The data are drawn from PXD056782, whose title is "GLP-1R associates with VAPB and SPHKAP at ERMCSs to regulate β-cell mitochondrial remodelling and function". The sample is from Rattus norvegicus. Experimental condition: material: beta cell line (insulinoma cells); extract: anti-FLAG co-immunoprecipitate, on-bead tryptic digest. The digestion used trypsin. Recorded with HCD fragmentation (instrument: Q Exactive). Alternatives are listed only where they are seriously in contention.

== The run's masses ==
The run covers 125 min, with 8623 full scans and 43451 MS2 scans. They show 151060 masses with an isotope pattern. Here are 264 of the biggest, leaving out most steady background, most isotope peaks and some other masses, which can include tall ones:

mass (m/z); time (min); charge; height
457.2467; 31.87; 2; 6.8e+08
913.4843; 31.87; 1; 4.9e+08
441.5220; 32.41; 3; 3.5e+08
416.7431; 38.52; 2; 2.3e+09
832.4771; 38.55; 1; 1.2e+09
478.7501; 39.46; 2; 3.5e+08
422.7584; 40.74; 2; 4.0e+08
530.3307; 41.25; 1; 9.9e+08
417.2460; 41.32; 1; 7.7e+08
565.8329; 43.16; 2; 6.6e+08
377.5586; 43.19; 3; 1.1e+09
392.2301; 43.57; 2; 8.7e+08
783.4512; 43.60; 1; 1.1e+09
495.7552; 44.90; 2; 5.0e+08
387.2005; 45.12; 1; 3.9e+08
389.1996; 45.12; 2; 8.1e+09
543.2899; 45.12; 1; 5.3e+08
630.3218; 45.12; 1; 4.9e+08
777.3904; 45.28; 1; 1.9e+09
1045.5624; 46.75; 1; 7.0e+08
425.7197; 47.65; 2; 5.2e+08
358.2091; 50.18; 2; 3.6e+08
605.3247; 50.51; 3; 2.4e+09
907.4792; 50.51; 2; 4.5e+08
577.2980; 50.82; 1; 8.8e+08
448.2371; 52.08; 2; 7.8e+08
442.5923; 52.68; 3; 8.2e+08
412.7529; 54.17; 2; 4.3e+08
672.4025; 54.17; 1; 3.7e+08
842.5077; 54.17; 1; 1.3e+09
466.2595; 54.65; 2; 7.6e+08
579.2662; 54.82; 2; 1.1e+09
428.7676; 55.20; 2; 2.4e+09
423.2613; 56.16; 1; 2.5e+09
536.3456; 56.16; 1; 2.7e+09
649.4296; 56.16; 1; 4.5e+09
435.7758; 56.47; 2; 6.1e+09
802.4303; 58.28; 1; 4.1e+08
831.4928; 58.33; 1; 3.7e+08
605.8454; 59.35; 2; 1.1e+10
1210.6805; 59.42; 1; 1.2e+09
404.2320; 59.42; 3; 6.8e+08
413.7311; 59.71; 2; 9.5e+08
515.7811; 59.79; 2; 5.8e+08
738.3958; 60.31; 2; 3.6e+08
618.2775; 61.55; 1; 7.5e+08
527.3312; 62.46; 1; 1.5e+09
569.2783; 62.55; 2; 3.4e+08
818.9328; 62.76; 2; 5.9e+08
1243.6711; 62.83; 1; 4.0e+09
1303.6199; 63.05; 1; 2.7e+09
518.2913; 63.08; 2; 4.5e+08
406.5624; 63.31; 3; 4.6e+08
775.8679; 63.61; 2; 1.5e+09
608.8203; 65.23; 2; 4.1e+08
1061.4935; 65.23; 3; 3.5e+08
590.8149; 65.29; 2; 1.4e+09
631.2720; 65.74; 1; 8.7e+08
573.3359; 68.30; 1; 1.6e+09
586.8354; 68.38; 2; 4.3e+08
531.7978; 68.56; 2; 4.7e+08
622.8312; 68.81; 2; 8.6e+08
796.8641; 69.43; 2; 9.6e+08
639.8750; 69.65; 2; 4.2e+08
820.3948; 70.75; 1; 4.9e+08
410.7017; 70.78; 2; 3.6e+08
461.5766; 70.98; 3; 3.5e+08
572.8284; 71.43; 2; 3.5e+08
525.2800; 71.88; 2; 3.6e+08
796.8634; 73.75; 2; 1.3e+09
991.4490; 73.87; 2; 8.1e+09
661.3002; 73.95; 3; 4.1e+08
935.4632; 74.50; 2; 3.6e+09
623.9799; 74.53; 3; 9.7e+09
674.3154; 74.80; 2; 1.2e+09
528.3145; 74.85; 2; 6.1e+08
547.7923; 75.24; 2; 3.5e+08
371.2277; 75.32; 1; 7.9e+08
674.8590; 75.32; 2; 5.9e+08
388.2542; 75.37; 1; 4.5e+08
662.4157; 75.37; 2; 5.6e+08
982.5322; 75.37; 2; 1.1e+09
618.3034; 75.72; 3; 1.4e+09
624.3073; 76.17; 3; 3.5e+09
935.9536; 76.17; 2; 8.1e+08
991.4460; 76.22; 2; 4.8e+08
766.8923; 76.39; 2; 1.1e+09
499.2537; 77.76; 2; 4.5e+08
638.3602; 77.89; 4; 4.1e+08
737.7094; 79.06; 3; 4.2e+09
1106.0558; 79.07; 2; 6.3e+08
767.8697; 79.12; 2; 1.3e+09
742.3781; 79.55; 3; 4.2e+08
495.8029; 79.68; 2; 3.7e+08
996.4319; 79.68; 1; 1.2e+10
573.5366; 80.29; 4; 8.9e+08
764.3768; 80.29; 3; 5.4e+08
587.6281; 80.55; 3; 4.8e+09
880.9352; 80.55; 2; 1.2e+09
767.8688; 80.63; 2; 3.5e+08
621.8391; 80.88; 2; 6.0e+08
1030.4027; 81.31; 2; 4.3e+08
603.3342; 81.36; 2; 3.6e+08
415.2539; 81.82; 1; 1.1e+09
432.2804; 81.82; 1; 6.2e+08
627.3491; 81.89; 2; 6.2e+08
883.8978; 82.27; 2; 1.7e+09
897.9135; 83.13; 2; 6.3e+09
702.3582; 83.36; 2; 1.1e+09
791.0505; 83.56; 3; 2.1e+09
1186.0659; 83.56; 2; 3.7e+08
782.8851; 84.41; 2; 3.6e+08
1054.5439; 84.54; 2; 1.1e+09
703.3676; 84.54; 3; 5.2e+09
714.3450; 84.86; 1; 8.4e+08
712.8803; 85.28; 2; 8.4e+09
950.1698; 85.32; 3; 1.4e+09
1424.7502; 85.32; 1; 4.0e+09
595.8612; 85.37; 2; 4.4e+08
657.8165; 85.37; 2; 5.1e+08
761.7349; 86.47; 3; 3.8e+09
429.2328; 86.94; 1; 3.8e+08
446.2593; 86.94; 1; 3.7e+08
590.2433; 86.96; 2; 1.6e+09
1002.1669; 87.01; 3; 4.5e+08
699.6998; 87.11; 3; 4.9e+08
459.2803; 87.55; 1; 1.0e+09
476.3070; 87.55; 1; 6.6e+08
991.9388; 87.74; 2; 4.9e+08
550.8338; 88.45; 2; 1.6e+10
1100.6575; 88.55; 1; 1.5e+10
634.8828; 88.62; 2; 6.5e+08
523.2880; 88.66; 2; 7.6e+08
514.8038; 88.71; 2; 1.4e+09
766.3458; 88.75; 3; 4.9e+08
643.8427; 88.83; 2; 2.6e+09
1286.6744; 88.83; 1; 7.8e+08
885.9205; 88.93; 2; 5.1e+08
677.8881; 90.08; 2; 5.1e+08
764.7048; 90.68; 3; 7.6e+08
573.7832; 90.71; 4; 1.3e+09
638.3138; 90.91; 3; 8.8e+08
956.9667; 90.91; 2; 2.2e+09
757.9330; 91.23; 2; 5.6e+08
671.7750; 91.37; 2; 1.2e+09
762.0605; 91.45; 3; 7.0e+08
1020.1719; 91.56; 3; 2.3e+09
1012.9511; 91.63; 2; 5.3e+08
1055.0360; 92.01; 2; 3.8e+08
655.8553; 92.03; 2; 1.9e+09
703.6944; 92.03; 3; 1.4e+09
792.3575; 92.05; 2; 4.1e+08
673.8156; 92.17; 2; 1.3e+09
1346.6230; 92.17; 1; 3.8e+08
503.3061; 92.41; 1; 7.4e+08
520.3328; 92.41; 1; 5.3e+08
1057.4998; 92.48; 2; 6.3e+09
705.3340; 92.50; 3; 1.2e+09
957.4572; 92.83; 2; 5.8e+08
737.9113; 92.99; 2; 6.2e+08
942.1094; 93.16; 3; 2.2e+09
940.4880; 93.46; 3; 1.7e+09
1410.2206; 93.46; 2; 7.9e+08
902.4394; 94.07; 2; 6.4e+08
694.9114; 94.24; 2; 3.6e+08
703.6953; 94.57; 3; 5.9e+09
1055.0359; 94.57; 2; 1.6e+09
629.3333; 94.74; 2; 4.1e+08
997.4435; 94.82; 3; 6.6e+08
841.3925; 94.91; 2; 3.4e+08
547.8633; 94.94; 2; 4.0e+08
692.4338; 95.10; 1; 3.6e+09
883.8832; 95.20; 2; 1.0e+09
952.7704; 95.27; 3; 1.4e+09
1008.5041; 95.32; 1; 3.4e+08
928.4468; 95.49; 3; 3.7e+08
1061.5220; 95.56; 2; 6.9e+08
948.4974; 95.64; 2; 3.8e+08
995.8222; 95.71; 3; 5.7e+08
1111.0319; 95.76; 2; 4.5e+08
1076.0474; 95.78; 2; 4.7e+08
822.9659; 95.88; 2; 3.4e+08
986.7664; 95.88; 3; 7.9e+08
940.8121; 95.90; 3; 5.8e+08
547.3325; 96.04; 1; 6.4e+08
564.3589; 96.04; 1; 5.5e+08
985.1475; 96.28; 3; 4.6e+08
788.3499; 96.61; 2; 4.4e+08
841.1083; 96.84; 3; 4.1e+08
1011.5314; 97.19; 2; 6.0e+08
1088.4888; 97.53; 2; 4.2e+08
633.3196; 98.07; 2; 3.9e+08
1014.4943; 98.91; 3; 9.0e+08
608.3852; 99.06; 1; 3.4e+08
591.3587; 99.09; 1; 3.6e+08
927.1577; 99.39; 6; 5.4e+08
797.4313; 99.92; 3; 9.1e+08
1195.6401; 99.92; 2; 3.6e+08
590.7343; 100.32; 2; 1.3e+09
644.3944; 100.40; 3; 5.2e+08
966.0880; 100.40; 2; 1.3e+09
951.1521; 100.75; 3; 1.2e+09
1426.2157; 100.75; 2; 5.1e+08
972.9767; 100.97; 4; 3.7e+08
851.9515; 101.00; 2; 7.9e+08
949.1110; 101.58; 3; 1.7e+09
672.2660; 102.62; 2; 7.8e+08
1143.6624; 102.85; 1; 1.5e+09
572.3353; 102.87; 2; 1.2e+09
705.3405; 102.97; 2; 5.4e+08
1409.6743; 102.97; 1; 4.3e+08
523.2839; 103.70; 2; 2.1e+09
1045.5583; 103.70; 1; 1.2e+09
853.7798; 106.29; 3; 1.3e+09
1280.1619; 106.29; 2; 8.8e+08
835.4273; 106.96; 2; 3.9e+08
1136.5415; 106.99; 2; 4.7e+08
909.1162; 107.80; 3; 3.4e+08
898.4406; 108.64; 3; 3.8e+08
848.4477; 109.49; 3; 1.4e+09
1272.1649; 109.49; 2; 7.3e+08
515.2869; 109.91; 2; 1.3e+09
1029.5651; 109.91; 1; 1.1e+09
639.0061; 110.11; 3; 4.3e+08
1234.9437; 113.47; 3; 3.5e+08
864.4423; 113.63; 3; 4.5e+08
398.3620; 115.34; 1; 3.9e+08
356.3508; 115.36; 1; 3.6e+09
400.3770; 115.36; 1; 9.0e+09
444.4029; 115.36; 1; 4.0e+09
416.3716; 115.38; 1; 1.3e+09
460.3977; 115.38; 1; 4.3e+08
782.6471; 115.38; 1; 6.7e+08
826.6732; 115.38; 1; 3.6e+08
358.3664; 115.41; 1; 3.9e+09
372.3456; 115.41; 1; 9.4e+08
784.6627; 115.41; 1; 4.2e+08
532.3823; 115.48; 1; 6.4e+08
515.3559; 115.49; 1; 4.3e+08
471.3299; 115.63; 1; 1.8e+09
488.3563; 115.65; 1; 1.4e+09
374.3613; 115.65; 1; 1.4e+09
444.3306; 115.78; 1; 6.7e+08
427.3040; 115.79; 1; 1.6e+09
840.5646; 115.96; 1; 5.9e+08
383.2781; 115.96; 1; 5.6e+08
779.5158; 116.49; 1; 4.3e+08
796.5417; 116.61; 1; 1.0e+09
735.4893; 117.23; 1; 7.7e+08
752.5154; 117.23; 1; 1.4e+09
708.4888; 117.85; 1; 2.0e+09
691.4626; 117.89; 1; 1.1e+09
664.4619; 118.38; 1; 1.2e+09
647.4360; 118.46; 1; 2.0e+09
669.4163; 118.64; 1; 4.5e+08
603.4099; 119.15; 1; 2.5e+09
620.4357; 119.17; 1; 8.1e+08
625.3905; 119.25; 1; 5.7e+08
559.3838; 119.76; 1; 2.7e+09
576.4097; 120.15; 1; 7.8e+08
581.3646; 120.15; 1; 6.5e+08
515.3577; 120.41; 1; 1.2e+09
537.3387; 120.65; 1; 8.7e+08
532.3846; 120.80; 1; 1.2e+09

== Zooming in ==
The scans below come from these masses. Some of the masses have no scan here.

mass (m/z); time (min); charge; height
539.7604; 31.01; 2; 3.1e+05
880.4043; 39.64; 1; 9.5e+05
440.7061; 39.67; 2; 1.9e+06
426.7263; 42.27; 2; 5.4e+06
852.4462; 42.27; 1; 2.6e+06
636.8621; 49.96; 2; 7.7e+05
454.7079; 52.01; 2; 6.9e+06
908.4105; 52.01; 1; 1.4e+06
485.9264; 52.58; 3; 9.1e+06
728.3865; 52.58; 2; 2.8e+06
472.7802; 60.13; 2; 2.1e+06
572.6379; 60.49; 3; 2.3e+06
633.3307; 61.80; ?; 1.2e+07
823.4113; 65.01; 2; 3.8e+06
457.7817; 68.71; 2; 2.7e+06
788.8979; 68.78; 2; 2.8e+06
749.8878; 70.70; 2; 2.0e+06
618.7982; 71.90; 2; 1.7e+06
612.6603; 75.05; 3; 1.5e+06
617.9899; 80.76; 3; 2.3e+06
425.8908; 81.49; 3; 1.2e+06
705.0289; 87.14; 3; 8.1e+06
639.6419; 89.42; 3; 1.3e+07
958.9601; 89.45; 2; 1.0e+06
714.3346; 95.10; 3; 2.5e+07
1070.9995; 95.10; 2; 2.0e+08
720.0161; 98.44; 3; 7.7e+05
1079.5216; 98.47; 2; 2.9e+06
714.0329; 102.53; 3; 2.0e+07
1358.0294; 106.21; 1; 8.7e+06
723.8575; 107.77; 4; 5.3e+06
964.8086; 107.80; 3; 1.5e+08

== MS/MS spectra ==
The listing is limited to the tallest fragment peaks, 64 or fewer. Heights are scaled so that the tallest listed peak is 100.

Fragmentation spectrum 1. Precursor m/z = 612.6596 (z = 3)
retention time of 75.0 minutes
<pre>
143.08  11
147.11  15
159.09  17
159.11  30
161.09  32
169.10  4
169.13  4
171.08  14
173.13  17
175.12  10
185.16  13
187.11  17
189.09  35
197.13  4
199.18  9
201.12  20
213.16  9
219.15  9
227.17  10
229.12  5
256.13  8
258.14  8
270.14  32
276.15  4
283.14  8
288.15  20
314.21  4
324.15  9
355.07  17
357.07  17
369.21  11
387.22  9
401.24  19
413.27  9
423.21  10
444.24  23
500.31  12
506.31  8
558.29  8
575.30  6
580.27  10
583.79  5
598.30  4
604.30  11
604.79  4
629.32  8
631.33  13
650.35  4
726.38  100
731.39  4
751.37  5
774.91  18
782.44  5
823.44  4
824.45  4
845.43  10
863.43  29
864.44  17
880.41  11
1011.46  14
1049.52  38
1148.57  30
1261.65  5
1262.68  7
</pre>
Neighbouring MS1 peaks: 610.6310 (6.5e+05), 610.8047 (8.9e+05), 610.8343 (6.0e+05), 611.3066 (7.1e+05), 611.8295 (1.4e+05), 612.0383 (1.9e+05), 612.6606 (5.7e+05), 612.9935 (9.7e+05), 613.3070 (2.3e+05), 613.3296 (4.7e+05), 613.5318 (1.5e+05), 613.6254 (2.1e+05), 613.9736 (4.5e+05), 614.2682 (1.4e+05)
Fragment ions:
147.11 → y1+
276.15 → y2+
444.24 → y4+
558.29 → y5+
629.32 → y6+
726.38 → y7+
863.43 → y8+
1049.52 → y9+
1148.57 → y10+
1261.65 → y11+
631.33 → y11++
731.39 → y13++
774.91 → y14++
824.45 → y15++
189.09 → b2+
288.15 → b3+
575.30 → b6+
845.43 → b16++
258.14 → y2-H2O+
423.21 → y8-H2O++
171.08 → b2-H2O+
270.14 → b3-H2O+
161.09 → a2+
159.11 → int(SV-CO)
169.10 → int(PA)
173.13 → int(SL-CO)
185.16 → int(IV-CO)
187.11 → int(SV)
199.18 → int(LI-CO)
201.12 → int(SL)
213.16 → int(IV)
227.17 → int(LI)
283.14 → int(PAN)
314.21 → int(SLI)
324.15 → int(WH)
387.22 → int(VSSL)
401.24 → int(SSLI)
413.27 → int(SLIV)
580.27 → int(PANPAE)
159.09 → imm(W)
Possible peptides: {"TSVSSLIVWHPANPAEK": 0.99}

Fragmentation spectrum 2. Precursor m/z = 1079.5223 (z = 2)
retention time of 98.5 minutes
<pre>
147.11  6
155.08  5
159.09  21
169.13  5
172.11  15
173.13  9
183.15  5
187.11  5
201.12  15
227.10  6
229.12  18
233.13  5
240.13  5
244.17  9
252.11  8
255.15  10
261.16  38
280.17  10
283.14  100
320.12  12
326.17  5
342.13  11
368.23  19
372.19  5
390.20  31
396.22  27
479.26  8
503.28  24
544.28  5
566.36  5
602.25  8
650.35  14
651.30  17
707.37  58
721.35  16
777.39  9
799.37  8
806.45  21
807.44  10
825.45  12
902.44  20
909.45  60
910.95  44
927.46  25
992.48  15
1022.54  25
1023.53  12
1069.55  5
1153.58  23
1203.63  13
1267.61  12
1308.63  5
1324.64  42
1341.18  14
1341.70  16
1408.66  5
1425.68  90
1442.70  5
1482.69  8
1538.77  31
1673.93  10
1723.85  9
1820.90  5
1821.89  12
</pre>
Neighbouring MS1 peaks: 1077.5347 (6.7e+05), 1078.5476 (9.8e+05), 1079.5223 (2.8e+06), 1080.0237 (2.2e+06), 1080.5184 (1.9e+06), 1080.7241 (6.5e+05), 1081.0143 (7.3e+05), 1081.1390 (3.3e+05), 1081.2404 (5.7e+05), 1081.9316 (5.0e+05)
Fragment ions:
147.11 → y1+
261.16 → y3+
390.20 → y4+
503.28 → y5+
650.35 → y6+
707.37 → y7+
806.45 → y8+
909.45 → y9+
1022.54 → y10+
1153.58 → y11+
1267.61 → y12+
1324.64 → y13+
1425.68 → y14+
1538.77 → y15+
1723.85 → y17+
1820.90 → y18+
910.95 → y18++
992.48 → y19++
187.11 → y2-NH3+
372.19 → y4-H2O+
1408.66 → y14-NH3+
902.44 → y18-NH3++
320.12 → b3-H2O+
602.25 → b6-H2O+
155.08 → int(PG)
283.14 → int(PGQ)
396.22 → int(PGQI)
Possible peptides: {"SSYPGQITGNMICVGFLEGGK": 0.99}

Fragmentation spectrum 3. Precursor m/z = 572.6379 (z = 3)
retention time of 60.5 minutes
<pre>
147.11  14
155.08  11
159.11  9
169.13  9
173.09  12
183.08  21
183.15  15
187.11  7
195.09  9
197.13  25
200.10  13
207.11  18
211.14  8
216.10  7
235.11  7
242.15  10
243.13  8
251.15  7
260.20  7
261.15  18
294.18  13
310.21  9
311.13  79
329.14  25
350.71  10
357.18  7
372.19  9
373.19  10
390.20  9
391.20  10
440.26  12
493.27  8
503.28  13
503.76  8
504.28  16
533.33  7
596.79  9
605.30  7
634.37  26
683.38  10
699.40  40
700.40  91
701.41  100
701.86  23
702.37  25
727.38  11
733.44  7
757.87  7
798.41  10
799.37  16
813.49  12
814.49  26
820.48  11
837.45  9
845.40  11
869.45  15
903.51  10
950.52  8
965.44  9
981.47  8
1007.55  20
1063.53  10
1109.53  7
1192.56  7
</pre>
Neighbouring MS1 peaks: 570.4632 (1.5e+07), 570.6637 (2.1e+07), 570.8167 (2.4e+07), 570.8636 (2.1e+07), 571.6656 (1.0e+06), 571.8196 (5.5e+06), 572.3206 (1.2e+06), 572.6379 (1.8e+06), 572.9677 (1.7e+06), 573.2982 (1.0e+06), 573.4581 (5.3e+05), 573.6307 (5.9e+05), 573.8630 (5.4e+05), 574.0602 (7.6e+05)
Fragment ions:
147.11 → y1+
260.20 → y2+
533.33 → y5+
634.37 → y6+
733.44 → y7+
820.48 → y8+
235.11 → b2+
243.13 → b4++
799.37 → b7+
965.44 → b9-H2O+
207.11 → a2+
Possible peptides: {"SFIHEQGPSVTSSVIK": 0.90}

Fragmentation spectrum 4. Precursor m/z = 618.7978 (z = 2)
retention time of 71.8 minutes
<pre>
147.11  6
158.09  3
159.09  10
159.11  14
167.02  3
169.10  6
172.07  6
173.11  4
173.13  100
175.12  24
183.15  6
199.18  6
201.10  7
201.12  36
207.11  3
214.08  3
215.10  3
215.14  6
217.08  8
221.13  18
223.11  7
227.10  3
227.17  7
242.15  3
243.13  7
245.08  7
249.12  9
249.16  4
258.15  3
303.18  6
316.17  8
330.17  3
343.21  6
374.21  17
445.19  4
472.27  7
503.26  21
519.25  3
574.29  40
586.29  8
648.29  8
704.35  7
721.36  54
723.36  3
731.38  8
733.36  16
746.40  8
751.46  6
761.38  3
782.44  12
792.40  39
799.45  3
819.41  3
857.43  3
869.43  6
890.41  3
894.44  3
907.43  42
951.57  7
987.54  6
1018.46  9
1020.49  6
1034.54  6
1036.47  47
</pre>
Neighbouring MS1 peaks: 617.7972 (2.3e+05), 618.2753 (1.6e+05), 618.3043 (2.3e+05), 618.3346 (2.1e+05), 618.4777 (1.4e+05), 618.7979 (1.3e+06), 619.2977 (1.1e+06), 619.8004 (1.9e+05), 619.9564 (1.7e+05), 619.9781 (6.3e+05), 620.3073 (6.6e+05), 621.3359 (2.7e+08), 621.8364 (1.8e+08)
Fragment ions:
175.12 → y1+
303.18 → y2+
374.21 → y3+
503.26 → y4+
574.29 → y5+
721.36 → y6+
792.40 → y7+
907.43 → y8+
1036.47 → y9+
201.12 → b2+
330.17 → b3+
445.19 → b4+
158.09 → y1-NH3+
890.41 → y8-NH3+
1018.46 → y9-H2O+
173.13 → a2+
215.14 → int(LE-CO)
217.08 → int(ED-CO)
243.13 → int(LE)
245.08 → int(ED)
Possible peptides: {"SLEDAFAEAQR": 0.99}

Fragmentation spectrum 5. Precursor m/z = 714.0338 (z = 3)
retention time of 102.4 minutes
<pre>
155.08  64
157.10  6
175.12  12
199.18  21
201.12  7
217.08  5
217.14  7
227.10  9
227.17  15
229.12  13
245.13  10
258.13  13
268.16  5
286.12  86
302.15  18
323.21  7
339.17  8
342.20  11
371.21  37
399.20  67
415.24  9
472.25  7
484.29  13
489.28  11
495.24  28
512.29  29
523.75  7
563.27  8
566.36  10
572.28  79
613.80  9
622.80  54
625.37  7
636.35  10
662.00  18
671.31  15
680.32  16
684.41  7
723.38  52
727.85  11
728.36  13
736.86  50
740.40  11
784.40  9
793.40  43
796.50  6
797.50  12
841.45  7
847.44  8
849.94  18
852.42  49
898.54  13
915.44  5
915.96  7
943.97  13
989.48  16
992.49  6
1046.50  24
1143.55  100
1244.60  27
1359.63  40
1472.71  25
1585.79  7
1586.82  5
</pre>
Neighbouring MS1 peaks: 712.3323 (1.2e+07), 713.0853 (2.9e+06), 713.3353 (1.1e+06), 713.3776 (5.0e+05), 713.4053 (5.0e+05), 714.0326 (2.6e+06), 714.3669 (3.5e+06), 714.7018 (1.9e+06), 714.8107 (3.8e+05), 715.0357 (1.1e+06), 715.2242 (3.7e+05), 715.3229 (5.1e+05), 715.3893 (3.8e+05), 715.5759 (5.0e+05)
Fragment ions:
175.12 → y1+
489.28 → y4+
636.35 → y5+
723.38 → y6+
852.42 → y7+
989.48 → y8+
495.24 → y8++
1046.50 → y9+
523.75 → y9++
1143.55 → y10+
572.28 → y10++
1244.60 → y11+
622.80 → y11++
1359.63 → y12+
680.32 → y12++
1472.71 → y13+
736.86 → y13++
1585.79 → y14+
793.40 → y14++
849.94 → y15++
943.97 → y17++
992.49 → y18++
662.00 → y18+++
157.10 → b1+
472.25 → y4-NH3+
563.27 → y10-H2O++
613.80 → y11-H2O++
671.31 → y12-H2O++
727.85 → y13-H2O++
784.40 → y14-H2O++
155.08 → int(PG)
199.18 → int(LI-CO)
201.12 → int(ID-CO)
217.08 → int(DT)
217.14 → int(ML-CO)
227.17 → int(LI)
229.12 → int(ID)
245.13 → int(ML)
286.12 → int(PGM)
302.15 → int(GML)
342.20 → int(IID)
399.20 → int(PGML)
415.24 → int(GMLI)
512.29 → int(PGMLI)
625.37 → int(PGMLII)
728.36 → y13-H2O++ iso1
Possible peptides: {"(carb)-IPGMLIIDTPGHESFSNLR": 0.70}

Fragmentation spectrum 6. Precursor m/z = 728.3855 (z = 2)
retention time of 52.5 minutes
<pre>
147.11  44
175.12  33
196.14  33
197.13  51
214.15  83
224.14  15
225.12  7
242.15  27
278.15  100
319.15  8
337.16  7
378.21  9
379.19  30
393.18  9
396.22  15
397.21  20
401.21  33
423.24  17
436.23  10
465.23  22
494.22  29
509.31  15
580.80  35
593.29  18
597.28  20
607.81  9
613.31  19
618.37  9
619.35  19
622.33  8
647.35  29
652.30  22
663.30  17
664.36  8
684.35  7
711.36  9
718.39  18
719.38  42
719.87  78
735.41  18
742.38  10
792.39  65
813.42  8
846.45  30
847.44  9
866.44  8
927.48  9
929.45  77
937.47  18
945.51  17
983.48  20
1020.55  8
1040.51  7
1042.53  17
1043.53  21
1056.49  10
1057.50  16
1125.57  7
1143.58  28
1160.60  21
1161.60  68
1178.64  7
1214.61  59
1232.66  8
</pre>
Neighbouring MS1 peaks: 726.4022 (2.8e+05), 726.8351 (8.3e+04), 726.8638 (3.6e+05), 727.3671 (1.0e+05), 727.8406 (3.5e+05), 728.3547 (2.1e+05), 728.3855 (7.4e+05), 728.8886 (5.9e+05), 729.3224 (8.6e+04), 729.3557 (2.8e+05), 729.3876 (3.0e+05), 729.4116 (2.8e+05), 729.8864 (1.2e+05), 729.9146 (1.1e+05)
Fragment ions:
147.11 → y1+
278.15 → y2+
393.18 → y3+
494.22 → y4+
593.29 → y5+
792.39 → y7+
929.45 → y8+
465.23 → y8++
1042.53 → y9+
1143.58 → y10+
1214.61 → y11+
607.81 → y11++
664.36 → y12++
242.15 → b2+
735.41 → b7+
1125.57 → y10-H2O+
224.14 → b2-H2O+
225.12 → b2-NH3+
396.22 → b4-H2O+
397.21 → b4-NH3+
509.31 → b5-H2O+
647.35 → b6-NH3+
718.39 → b7-NH3+
846.45 → b8-NH3+
423.24 → b8-H2O++
945.51 → b9-NH3+
1160.60 → b11-H2O+
1161.60 → b11-NH3+
580.80 → b11-H2O++
214.15 → a2+
719.38 → p-H2O++
719.87 → p-NH3++
337.16 → int(HAQ)
436.23 → int(HAQV)
1043.53 → y9+ iso1
Possible peptides: {"QIATLHAQVTDMK": 0.99}

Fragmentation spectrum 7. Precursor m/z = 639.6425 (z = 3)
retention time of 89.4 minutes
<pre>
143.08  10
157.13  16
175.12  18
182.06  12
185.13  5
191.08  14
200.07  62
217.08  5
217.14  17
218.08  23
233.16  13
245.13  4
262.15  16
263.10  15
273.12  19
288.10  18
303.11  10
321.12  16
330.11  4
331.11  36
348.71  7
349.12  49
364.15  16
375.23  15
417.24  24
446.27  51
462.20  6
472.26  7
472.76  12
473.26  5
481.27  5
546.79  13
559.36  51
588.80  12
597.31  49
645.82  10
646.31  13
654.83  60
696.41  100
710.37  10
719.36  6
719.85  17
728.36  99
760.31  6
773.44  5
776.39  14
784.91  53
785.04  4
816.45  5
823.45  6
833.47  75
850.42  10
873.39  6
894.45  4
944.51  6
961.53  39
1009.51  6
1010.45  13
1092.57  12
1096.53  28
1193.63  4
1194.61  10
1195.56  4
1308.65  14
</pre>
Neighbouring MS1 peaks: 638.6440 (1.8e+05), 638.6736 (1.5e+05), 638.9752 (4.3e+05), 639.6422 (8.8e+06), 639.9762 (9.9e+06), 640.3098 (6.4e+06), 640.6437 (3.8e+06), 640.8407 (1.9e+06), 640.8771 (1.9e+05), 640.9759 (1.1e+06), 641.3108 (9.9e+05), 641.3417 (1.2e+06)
Fragment ions:
175.12 → y1+
262.15 → y2+
375.23 → y3+
446.27 → y4+
559.36 → y5+
696.41 → y6+
348.71 → y6++
833.47 → y7+
417.24 → y7++
961.53 → y8+
481.27 → y8++
1092.57 → y9+
546.79 → y9++
597.31 → y10++
1308.65 → y11+
654.83 → y11++
728.36 → y12++
784.91 → y13++
850.42 → y14++
218.08 → b2+
349.12 → b3+
462.20 → b4+
816.45 → y7-NH3+
944.51 → y8-NH3+
472.26 → y8-H2O++
588.80 → y10-NH3++
645.82 → y11-H2O++
646.31 → y11-NH3++
719.36 → y12-H2O++
719.85 → y12-NH3++
776.39 → y13-NH3++
200.07 → b2-H2O+
331.11 → b3-H2O+
321.12 → a3+
157.13 → int(LA-CO)
185.13 → int(LA)
217.08 → int(DT)
263.10 → int(FD)
364.15 → int(FDT)
Possible peptides: {"(carb)-SSMLFDTMQHHLALSR": 0.90}

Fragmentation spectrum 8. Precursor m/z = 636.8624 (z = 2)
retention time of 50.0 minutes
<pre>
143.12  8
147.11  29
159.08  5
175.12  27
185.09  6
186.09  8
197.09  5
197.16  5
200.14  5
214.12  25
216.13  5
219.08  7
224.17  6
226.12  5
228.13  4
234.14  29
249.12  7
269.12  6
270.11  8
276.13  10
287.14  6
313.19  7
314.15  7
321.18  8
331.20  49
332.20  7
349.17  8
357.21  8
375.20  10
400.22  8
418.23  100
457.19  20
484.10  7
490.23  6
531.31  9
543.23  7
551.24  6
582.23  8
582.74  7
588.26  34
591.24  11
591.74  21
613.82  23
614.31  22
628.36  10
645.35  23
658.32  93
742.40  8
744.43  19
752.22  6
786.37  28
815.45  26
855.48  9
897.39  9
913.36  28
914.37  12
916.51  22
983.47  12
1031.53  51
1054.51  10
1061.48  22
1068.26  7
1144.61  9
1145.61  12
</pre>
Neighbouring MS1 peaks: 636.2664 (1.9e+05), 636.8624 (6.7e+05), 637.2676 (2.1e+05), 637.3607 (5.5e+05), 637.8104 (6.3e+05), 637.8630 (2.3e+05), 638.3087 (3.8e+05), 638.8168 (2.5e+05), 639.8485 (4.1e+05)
Fragment ions:
147.11 → y1+
234.14 → y2+
321.18 → y3+
418.23 → y4+
531.31 → y5+
645.35 → y6+
744.43 → y7+
815.45 → y8+
916.51 → y9+
1031.53 → y10+
1144.61 → y11+
357.21 → b3+
628.36 → b6+
742.40 → b7+
855.48 → b8+
216.13 → y2-H2O+
400.22 → y4-H2O+
224.17 → b2-H2O+
1145.61 → y11+ iso1
Possible peptides: {"KLDTAVNLPSSK": 0.99}

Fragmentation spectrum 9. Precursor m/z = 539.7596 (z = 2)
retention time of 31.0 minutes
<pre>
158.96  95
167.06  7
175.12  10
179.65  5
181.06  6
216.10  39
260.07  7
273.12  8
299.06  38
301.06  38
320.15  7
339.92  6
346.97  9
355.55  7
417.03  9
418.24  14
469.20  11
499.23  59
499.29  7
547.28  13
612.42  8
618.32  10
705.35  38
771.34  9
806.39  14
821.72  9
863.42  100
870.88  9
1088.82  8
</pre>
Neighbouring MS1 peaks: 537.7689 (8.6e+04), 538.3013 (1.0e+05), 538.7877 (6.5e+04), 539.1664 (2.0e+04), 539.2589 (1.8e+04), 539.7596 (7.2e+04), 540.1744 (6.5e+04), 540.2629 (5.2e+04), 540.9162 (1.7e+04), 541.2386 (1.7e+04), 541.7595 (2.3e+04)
Fragment ions:
175.12 → y1+
418.24 → y4+
547.28 → y5+
618.32 → y6+
705.35 → y7+
806.39 → y8+
863.42 → y9+
216.10 → b2+
273.12 → b3+
Possible peptides: {"SQGTSAEGSVR": 0.99}

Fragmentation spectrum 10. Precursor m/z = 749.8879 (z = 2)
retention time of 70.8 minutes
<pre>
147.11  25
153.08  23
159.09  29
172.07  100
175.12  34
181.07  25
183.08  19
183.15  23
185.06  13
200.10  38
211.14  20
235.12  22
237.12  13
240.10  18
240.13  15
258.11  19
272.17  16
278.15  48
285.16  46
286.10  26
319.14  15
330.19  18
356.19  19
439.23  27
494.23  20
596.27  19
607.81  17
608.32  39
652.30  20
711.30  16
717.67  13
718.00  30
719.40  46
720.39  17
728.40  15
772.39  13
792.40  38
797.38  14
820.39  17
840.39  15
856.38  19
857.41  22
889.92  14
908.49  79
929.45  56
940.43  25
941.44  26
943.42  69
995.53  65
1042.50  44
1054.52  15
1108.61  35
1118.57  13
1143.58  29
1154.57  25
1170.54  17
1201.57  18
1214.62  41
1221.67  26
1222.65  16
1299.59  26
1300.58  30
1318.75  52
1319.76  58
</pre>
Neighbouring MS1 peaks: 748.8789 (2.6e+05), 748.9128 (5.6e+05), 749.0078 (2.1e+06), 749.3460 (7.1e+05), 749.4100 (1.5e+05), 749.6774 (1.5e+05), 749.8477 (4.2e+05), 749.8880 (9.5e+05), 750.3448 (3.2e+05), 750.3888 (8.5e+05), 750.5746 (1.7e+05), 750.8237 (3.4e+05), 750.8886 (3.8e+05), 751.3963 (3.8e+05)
Compared with scan 6, this peptide measures about 43.00 Da heavier. Recurring here: that scan's y1+, y2+, y4+, y7+, y8+, y10+, y11+ and y11++. Shifted by that mass: scan 6's b2+ to 285.16.
Fragment ions:
147.11 → y1+
278.15 → y2+
494.23 → y4+
792.40 → y7+
929.45 → y8+
1143.58 → y10+
1214.62 → y11+
607.81 → y11++
172.07 → b1+
285.16 → b2+
356.19 → b3+
439.23 → b4-H2O+
Possible peptides: {"(carb)-QIATLHAQVTDMK": 0.90}

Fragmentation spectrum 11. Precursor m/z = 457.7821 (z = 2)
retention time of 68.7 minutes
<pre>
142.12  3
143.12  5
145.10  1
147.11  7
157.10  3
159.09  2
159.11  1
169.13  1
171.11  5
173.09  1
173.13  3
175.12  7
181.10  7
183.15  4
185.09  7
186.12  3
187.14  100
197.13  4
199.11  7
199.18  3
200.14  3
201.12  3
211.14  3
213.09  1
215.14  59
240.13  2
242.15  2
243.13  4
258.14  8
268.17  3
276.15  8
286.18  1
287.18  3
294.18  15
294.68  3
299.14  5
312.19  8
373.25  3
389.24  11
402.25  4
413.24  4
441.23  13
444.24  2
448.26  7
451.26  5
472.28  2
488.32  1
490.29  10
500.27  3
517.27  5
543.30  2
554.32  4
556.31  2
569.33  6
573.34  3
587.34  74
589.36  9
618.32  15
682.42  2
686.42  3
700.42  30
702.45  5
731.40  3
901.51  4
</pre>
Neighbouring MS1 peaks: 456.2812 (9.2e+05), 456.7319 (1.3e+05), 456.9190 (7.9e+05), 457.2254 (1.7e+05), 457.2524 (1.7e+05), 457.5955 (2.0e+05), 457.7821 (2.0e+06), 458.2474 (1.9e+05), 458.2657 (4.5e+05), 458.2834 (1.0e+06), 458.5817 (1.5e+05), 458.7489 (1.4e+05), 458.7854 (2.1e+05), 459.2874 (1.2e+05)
Fragment ions:
147.11 → y1+
276.15 → y2+
389.24 → y3+
490.29 → y4+
587.34 → y5+
700.42 → y6+
215.14 → b2+
258.14 → y2-H2O+
472.28 → y4-H2O+
569.33 → y5-H2O+
682.42 → y6-H2O+
197.13 → b2-H2O+
187.14 → a2+
171.11 → int(PT-CO)
181.10 → int(PT-H2O)
183.15 → int(IP-CO)
199.11 → int(PT)
211.14 → int(IP)
243.13 → int(LE)
294.18 → int(IPT-H2O)
312.19 → int(IPT)
441.23 → int(PTLE)
Possible peptides: {"TLIPTLEK": 0.99}

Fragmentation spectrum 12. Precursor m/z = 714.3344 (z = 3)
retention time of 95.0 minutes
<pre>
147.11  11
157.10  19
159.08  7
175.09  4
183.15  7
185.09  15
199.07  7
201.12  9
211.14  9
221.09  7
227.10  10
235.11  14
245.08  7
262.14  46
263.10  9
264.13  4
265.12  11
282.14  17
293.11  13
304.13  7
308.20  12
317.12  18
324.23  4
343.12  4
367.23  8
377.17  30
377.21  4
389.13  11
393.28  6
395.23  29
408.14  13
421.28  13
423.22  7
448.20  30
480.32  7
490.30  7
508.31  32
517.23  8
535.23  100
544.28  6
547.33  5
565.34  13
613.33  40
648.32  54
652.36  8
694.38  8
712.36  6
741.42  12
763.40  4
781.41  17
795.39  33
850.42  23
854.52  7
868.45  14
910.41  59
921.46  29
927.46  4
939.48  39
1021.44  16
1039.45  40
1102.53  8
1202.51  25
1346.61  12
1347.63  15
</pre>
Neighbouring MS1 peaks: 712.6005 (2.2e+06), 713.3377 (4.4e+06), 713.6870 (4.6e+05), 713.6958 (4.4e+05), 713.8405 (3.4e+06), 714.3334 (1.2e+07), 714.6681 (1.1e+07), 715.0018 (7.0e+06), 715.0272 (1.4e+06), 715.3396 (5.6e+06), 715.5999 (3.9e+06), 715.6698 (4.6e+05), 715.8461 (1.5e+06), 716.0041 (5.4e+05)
Fragment ions:
147.11 → y1+
262.14 → y2+
377.17 → y3+
448.20 → y4+
535.23 → y5+
648.32 → y6+
795.39 → y7+
910.41 → y8+
1039.45 → y9+
1202.51 → y10+
185.09 → b2+
282.14 → b3+
395.23 → b4+
508.31 → b5+
565.34 → b6+
652.36 → b7+
781.41 → b8+
868.45 → b9+
939.48 → b10+
1102.53 → b11+
1346.61 → b13+
517.23 → y5-H2O+
1021.44 → y9-H2O+
264.13 → b3-H2O+
490.30 → b5-H2O+
763.40 → b8-H2O+
850.42 → b9-H2O+
921.46 → b10-H2O+
157.10 → a2+
367.23 → a4+
480.32 → a5+
159.08 → int(SA)
183.15 → int(PL-CO)
201.12 → int(LS)
211.14 → int(PL)
235.11 → int(AY)
245.08 → int(ED)
263.10 → int(DF)
265.12 → int(YE-CO)
293.11 → int(YE)
308.20 → int(PPL)
324.23 → int(PLI)
389.13 → int(SADD)
408.14 → int(YED)
421.28 → int(PPLI)
1347.63 → b13+ iso1
Possible peptides: {"SPPLIGSESAYEDFLSADDK": 0.99}

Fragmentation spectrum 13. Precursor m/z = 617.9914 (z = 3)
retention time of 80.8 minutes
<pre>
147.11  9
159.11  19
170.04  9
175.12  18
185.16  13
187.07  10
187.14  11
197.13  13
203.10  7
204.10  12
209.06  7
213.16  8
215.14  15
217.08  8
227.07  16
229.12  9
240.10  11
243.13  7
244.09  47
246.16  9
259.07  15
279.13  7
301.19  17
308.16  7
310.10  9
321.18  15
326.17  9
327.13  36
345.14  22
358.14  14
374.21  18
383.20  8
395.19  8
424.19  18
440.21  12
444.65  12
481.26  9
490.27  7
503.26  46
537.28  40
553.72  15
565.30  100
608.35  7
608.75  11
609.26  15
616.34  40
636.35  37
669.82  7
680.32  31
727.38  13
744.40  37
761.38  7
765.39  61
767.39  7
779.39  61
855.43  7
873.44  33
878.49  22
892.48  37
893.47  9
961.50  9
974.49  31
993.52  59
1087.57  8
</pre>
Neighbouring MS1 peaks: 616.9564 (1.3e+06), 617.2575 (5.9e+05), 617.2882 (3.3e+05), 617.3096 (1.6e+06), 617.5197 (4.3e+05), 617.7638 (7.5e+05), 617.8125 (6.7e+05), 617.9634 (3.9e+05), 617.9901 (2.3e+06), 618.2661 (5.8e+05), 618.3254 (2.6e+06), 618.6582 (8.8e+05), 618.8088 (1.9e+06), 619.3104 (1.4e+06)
Fragment ions:
175.12 → y1+
246.16 → y2+
374.21 → y3+
503.26 → y4+
616.34 → y5+
744.40 → y6+
873.44 → y7+
974.49 → y8+
1087.57 → y9+
424.19 → b4+
537.28 → b5+
636.35 → b6+
765.39 → b7+
383.20 → b7++
490.27 → b9++
727.38 → y6-NH3+
855.43 → y7-H2O+
961.50 → b9-H2O+
481.26 → b9-H2O++
608.35 → a6+
Possible peptides: {"HSQALVELTEQLEQAR": 0.99}

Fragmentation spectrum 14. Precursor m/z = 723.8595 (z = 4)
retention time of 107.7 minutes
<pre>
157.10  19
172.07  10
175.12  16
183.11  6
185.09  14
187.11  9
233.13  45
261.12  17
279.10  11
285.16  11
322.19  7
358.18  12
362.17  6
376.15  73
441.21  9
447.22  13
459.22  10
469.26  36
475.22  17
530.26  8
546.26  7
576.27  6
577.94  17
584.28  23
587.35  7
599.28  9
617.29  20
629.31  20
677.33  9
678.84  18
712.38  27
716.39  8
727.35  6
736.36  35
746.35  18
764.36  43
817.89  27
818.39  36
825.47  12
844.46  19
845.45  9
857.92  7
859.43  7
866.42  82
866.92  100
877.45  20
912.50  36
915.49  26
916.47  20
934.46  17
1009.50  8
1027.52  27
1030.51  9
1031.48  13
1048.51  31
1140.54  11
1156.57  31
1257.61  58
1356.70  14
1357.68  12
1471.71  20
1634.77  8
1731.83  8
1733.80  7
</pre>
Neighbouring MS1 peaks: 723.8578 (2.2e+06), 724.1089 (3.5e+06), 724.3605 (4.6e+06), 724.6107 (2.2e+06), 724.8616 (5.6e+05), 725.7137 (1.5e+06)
Fragment ions:
175.12 → y1+
322.19 → y2+
469.26 → y3+
584.28 → y4+
712.38 → y5+
825.47 → y6+
912.50 → y7+
1027.52 → y8+
1156.57 → y9+
1257.61 → y10+
629.31 → y10++
678.84 → y11++
1471.71 → y12+
736.36 → y12++
1634.77 → y13+
817.89 → y13++
1731.83 → y14+
866.42 → y14++
577.94 → y14+++
185.09 → b2+
546.26 → b5+
617.29 → b6+
764.36 → b7+
877.45 → b8+
934.46 → b9+
1048.51 → b10+
1009.50 → y8-H2O+
727.35 → y12-H2O++
599.28 → b6-H2O+
746.35 → b7-H2O+
859.43 → b8-H2O+
1030.51 → b10-H2O+
1031.48 → b10-NH3+
157.10 → a2+
172.07 → int(GN)
233.13 → int(PY-CO)
261.12 → int(PY)
279.10 → int(YD)
285.16 → int(LGN)
358.18 → int(PPY)
362.17 → int(PYT)
376.15 → int(PYD)
459.22 → int(PPYT)
475.22 → int(PYDV)
530.26 → int(PPYTA)
576.27 → int(PYDVT)
677.33 → int(PPYTAF)
818.39 → y13++ iso1
866.92 → y14++ iso1
Possible peptides: {"SPPYTAFLGNLPYDVTEDSIKDFFR": 0.98}

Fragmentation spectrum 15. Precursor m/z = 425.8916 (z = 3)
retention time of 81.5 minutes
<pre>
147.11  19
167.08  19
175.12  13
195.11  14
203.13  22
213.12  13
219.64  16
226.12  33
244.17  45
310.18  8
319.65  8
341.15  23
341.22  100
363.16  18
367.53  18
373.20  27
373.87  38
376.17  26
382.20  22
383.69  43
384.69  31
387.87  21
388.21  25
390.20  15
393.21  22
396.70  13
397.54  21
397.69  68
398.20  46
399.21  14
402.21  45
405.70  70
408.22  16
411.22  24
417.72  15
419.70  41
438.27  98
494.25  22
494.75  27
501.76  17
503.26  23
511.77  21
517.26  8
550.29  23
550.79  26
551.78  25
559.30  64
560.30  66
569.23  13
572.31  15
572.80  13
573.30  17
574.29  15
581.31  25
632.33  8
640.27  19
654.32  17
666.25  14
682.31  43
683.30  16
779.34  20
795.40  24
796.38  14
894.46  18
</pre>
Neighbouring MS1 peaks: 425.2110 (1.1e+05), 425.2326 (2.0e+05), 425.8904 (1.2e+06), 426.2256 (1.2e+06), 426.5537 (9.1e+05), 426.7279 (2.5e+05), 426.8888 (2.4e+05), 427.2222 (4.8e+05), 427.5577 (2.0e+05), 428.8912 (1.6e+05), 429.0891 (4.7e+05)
Fragment ions: nothing assigned
Possible peptides: unknown

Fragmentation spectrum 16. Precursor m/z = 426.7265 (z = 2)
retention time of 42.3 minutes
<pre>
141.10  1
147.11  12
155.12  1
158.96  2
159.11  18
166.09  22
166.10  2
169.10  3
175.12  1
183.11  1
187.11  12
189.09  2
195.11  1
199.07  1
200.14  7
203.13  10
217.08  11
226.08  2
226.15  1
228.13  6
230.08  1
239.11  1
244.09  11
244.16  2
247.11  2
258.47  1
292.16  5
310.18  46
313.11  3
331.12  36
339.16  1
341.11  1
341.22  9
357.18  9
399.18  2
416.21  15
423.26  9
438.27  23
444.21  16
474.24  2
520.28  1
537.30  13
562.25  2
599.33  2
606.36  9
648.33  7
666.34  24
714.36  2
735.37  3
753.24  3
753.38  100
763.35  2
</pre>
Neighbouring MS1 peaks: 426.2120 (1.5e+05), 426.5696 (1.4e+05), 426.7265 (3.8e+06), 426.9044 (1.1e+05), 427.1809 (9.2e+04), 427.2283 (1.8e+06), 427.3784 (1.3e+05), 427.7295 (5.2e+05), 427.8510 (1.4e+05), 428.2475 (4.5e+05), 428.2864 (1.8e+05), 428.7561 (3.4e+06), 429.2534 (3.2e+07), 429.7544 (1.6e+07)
Fragment ions:
147.11 → y1+
310.18 → y2+
423.26 → y3+
537.30 → y4+
666.34 → y5+
753.38 → y6+
187.11 → b2+
292.16 → y2-H2O+
520.28 → y4-NH3+
648.33 → y5-H2O+
735.37 → y6-H2O+
169.10 → b2-H2O+
159.11 → a2+
189.09 → int(SE-CO)
199.07 → int(SE-H2O)
200.14 → int(NI-CO)
217.08 → int(SE)
226.08 → int(EN-H2O)
228.13 → int(NI)
244.09 → int(EN)
313.11 → int(SEN-H2O)
331.12 → int(SEN)
339.16 → int(ENI-H2O)
357.18 → int(ENI)
444.21 → int(SENI)
Possible peptides: {"VSENIYK": 0.99}

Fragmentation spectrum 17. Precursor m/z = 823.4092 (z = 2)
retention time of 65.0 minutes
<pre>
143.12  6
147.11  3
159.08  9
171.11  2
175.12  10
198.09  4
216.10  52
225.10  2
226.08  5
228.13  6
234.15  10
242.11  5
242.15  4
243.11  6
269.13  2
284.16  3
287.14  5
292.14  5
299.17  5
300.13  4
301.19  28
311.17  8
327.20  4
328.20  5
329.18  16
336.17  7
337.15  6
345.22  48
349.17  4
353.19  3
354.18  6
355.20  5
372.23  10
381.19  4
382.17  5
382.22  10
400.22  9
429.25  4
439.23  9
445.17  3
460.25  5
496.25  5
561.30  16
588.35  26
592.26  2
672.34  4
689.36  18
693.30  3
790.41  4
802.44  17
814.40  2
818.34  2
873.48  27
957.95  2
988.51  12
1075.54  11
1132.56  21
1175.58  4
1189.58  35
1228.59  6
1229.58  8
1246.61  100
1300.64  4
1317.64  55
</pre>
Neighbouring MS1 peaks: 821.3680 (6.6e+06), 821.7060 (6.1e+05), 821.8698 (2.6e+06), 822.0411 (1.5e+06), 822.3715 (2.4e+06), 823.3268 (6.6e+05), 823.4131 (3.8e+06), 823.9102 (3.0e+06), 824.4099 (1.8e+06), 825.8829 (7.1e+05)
Fragment ions:
175.12 → y1+
345.22 → y3+
460.25 → y4+
561.30 → y5+
689.36 → y6+
802.44 → y7+
873.48 → y8+
988.51 → y9+
1075.54 → y10+
1132.56 → y11+
1189.58 → y12+
1246.61 → y13+
1317.64 → y14+
159.08 → b2+
216.10 → b3+
329.18 → b4+
400.22 → b5+
328.20 → y3-NH3+
672.34 → y6-NH3+
1228.59 → y13-H2O+
1229.58 → y13-NH3+
198.09 → b3-H2O+
311.17 → b4-H2O+
439.23 → b6-H2O+
496.25 → b7-H2O+
301.19 → a4+
372.23 → a5+
814.40 → p-H2O++
143.12 → int(GL-CO)
171.11 → int(GL)
228.13 → int(GGL)
242.15 → int(LQ)
243.11 → int(AGGG)
299.17 → int(GGLA)
Possible peptides: {"TGGLAGGGSDALQTDGLR": 0.99}

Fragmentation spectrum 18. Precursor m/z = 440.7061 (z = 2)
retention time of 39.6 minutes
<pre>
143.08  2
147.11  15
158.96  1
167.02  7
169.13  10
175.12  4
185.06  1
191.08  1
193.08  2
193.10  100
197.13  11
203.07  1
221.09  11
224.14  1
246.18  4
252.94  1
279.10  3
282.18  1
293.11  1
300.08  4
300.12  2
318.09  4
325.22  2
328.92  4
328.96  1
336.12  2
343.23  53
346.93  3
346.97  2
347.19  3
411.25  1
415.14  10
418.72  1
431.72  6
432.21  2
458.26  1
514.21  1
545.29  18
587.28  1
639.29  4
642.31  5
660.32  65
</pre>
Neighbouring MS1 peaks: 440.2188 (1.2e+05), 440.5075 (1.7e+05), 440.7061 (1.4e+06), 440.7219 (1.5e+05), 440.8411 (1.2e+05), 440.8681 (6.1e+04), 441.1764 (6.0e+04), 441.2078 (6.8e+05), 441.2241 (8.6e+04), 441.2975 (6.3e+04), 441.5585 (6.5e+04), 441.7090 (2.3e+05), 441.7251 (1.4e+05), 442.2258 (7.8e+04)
Fragment ions:
147.11 → y1+
246.18 → y2+
343.23 → y3+
458.26 → y4+
545.29 → y5+
660.32 → y6+
221.09 → b2+
336.12 → b3+
325.22 → y3-H2O+
642.31 → y6-H2O+
193.10 → a2+
169.13 → int(PV-CO)
185.06 → int(DS-H2O)
197.13 → int(PV)
203.07 → int(DS)
279.10 → int(YD)
300.08 → int(DSD-H2O)
300.12 → int(SDP)
318.09 → int(DSD)
415.14 → int(DSDP)
Possible peptides: {"GYDSDPVK": 0.99}

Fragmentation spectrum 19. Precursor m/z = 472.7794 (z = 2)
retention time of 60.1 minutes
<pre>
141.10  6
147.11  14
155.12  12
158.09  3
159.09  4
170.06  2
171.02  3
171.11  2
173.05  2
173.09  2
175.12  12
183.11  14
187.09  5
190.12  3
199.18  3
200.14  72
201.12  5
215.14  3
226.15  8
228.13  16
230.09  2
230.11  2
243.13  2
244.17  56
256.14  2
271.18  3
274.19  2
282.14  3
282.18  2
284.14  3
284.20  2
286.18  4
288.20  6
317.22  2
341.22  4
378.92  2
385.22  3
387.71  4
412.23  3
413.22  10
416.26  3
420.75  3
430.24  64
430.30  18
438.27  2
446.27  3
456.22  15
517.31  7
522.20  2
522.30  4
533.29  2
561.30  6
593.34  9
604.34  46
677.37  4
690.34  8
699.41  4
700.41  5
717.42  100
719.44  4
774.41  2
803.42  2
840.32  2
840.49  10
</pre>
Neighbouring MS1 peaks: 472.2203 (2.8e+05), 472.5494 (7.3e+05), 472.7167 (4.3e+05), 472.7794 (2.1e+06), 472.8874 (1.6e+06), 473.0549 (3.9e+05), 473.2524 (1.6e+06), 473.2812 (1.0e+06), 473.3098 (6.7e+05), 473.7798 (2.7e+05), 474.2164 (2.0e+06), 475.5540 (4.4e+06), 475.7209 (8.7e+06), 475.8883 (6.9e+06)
Fragment ions:
175.12 → y1+
288.20 → y2+
416.26 → y3+
517.31 → y4+
604.34 → y5+
717.42 → y6+
228.13 → b2+
341.22 → b3+
158.09 → y1-NH3+
271.18 → y2-NH3+
699.41 → y6-H2O+
200.14 → a2+
183.11 → int(LS-H2O)
201.12 → int(LS)
230.11 → int(TQ)
Possible peptides: {"NILSTQLR": 0.99}
Likely also present: AALEDLTGR, 2+, precursor 473.25. Ions: y4+ 446.27, y5+ 561.30, y6+ 690.34, y7+ 803.42

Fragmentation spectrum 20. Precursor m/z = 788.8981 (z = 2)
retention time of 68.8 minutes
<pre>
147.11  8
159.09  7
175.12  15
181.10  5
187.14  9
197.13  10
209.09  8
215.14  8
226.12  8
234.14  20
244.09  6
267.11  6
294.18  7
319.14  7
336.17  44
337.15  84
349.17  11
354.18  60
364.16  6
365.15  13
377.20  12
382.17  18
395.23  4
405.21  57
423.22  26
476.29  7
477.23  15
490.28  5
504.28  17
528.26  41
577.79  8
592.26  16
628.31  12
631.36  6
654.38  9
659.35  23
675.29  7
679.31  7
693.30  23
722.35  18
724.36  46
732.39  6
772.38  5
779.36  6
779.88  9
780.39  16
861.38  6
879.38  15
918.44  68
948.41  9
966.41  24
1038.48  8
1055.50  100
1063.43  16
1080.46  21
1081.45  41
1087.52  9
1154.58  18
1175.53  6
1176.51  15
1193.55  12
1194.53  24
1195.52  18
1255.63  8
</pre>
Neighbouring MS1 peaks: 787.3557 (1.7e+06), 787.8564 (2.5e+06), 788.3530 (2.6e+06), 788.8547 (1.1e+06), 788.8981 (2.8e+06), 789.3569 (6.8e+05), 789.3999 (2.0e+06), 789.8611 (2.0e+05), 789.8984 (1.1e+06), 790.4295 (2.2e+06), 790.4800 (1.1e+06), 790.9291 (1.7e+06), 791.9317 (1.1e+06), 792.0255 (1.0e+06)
Fragment ions:
175.12 → y1+
377.20 → y3+
490.28 → y4+
732.39 → y6+
918.44 → y8+
1055.50 → y9+
528.26 → y9++
1154.58 → y10+
577.79 → y10++
1255.63 → y11+
628.31 → y11++
209.09 → b2+
423.22 → b4+
659.35 → b6+
1087.52 → b10+
772.38 → y7-NH3+
1038.48 → y9-NH3+
405.21 → b4-H2O+
504.28 → b5-H2O+
181.10 → a2+
294.18 → a3+
395.23 → a4+
631.36 → a6+
779.88 → p-H2O++
780.39 → p-NH3++
187.14 → int(IT-CO)
197.13 → int(IT-H2O)
215.14 → int(IT)
267.11 → int(HE)
Possible peptides: {"(pyro)-QPITVHEGQNICVR": 0.99}

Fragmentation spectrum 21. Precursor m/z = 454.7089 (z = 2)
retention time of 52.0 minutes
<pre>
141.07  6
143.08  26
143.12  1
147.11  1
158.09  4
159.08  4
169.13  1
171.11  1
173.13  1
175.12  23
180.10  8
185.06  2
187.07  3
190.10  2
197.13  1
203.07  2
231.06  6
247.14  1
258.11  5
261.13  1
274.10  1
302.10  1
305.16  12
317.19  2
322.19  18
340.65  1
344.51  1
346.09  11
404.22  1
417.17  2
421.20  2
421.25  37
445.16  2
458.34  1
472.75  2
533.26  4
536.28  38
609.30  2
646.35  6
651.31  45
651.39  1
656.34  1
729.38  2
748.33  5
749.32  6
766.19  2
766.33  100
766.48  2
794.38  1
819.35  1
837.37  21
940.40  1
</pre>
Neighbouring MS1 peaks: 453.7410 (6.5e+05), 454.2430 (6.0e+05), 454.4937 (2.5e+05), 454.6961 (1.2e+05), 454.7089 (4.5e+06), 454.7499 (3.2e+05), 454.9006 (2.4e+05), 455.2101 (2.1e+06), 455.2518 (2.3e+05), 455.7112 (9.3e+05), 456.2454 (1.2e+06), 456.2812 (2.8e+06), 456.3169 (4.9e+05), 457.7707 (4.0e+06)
Fragment ions:
175.12 → y1+
322.19 → y2+
421.25 → y3+
536.28 → y4+
651.31 → y5+
766.33 → y6+
837.37 → y7+
143.08 → b2+
258.11 → b3+
158.09 → y1-NH3+
305.16 → y2-NH3+
748.33 → y6-H2O+
819.35 → y7-H2O+
159.08 → int(AD-CO)
187.07 → int(AD)
203.07 → int(DD-CO)
231.06 → int(DD)
247.14 → int(VF)
302.10 → int(ADD)
346.09 → int(DDD)
445.16 → int(DDDV)
Possible peptides: {"AADDDVFR": 0.99}

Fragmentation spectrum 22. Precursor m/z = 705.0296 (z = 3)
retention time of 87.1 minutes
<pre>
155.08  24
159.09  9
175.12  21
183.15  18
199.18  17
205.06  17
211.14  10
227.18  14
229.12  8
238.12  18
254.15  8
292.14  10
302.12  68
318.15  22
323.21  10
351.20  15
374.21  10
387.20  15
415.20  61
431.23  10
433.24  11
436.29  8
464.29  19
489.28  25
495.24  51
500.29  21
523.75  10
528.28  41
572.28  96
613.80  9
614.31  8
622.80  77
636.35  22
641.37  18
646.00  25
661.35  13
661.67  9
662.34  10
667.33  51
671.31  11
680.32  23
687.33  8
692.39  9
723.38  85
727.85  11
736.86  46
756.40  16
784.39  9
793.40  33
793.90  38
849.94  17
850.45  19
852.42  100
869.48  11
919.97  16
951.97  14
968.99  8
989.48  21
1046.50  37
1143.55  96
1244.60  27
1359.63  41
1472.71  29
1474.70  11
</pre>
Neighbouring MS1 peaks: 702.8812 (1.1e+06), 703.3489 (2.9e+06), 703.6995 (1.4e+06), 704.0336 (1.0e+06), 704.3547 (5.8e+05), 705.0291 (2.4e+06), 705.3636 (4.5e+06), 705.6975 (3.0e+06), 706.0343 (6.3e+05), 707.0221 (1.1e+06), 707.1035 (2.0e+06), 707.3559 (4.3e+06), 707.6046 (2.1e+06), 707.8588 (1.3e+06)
Fragment ions:
175.12 → y1+
636.35 → y5+
723.38 → y6+
852.42 → y7+
989.48 → y8+
495.24 → y8++
1046.50 → y9+
523.75 → y9++
1143.55 → y10+
572.28 → y10++
1244.60 → y11+
622.80 → y11++
1359.63 → y12+
680.32 → y12++
1472.71 → y13+
736.86 → y13++
793.40 → y14++
849.94 → y15++
951.97 → y17++
667.33 → y18+++
211.14 → b2+
415.20 → b4+
528.28 → b5+
641.37 → b6+
869.48 → b8+
613.80 → y11-H2O++
671.31 → y12-H2O++
727.85 → y13-H2O++
784.39 → y14-H2O++
919.97 → y17-CH4SO++
351.20 → b4-CH4SO+
464.29 → b5-CH4SO+
183.15 → a2+
387.20 → a4+
500.29 → a5+
155.08 → int(PG)
199.18 → int(LI-CO)
205.06 → int(GM(ox))
227.18 → int(LI)
229.12 → int(ID)
292.14 → int(PGH)
302.12 → int(PGM(ox))
318.15 → int(GM(ox)L)
374.21 → int(M(ox)LI)
431.23 → int(GM(ox)LI)
793.90 → y14++ iso1
850.45 → y15++ iso1
Possible peptides: {"IPGM(ox)LIIDTPGHESFSNLR": 0.99}

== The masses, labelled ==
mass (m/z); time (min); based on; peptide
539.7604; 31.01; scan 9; SQGTSAEGSVR
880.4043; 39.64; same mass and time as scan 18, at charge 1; GYDSDPVK
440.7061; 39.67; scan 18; GYDSDPVK
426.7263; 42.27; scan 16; VSENIYK
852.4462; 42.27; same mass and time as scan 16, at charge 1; VSENIYK
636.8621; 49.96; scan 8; KLDTAVNLPSSK
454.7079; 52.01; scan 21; AADDDVFR
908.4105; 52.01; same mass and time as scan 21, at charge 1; AADDDVFR
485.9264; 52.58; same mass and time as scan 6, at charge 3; QIATLHAQVTDMK
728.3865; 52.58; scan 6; QIATLHAQVTDMK
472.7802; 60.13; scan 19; NILSTQLR
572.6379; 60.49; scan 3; SFIHEQGPSVTSSVIK
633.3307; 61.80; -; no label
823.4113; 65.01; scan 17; TGGLAGGGSDALQTDGLR
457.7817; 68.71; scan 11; TLIPTLEK
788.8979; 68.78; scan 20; (pyro)-QPITVHEGQNICVR
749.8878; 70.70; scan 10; (carb)-QIATLHAQVTDMK
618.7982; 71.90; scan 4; SLEDAFAEAQR
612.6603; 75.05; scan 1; TSVSSLIVWHPANPAEK
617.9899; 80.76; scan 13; HSQALVELTEQLEQAR
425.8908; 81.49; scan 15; no label
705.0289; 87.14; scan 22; IPGM(ox)LIIDTPGHESFSNLR
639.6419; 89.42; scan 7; (carb)-SSMLFDTMQHHLALSR
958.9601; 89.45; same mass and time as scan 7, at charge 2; (carb)-SSMLFDTMQHHLALSR
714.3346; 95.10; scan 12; SPPLIGSESAYEDFLSADDK
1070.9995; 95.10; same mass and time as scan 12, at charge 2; SPPLIGSESAYEDFLSADDK
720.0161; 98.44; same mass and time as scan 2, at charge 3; SSYPGQITGNMICVGFLEGGK
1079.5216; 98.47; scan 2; SSYPGQITGNMICVGFLEGGK
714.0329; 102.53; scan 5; (carb)-IPGMLIIDTPGHESFSNLR (uncertain)
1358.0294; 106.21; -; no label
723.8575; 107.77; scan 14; SPPYTAFLGNLPYDVTEDSIKDFFR
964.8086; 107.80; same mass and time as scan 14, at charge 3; SPPYTAFLGNLPYDVTEDSIKDFFR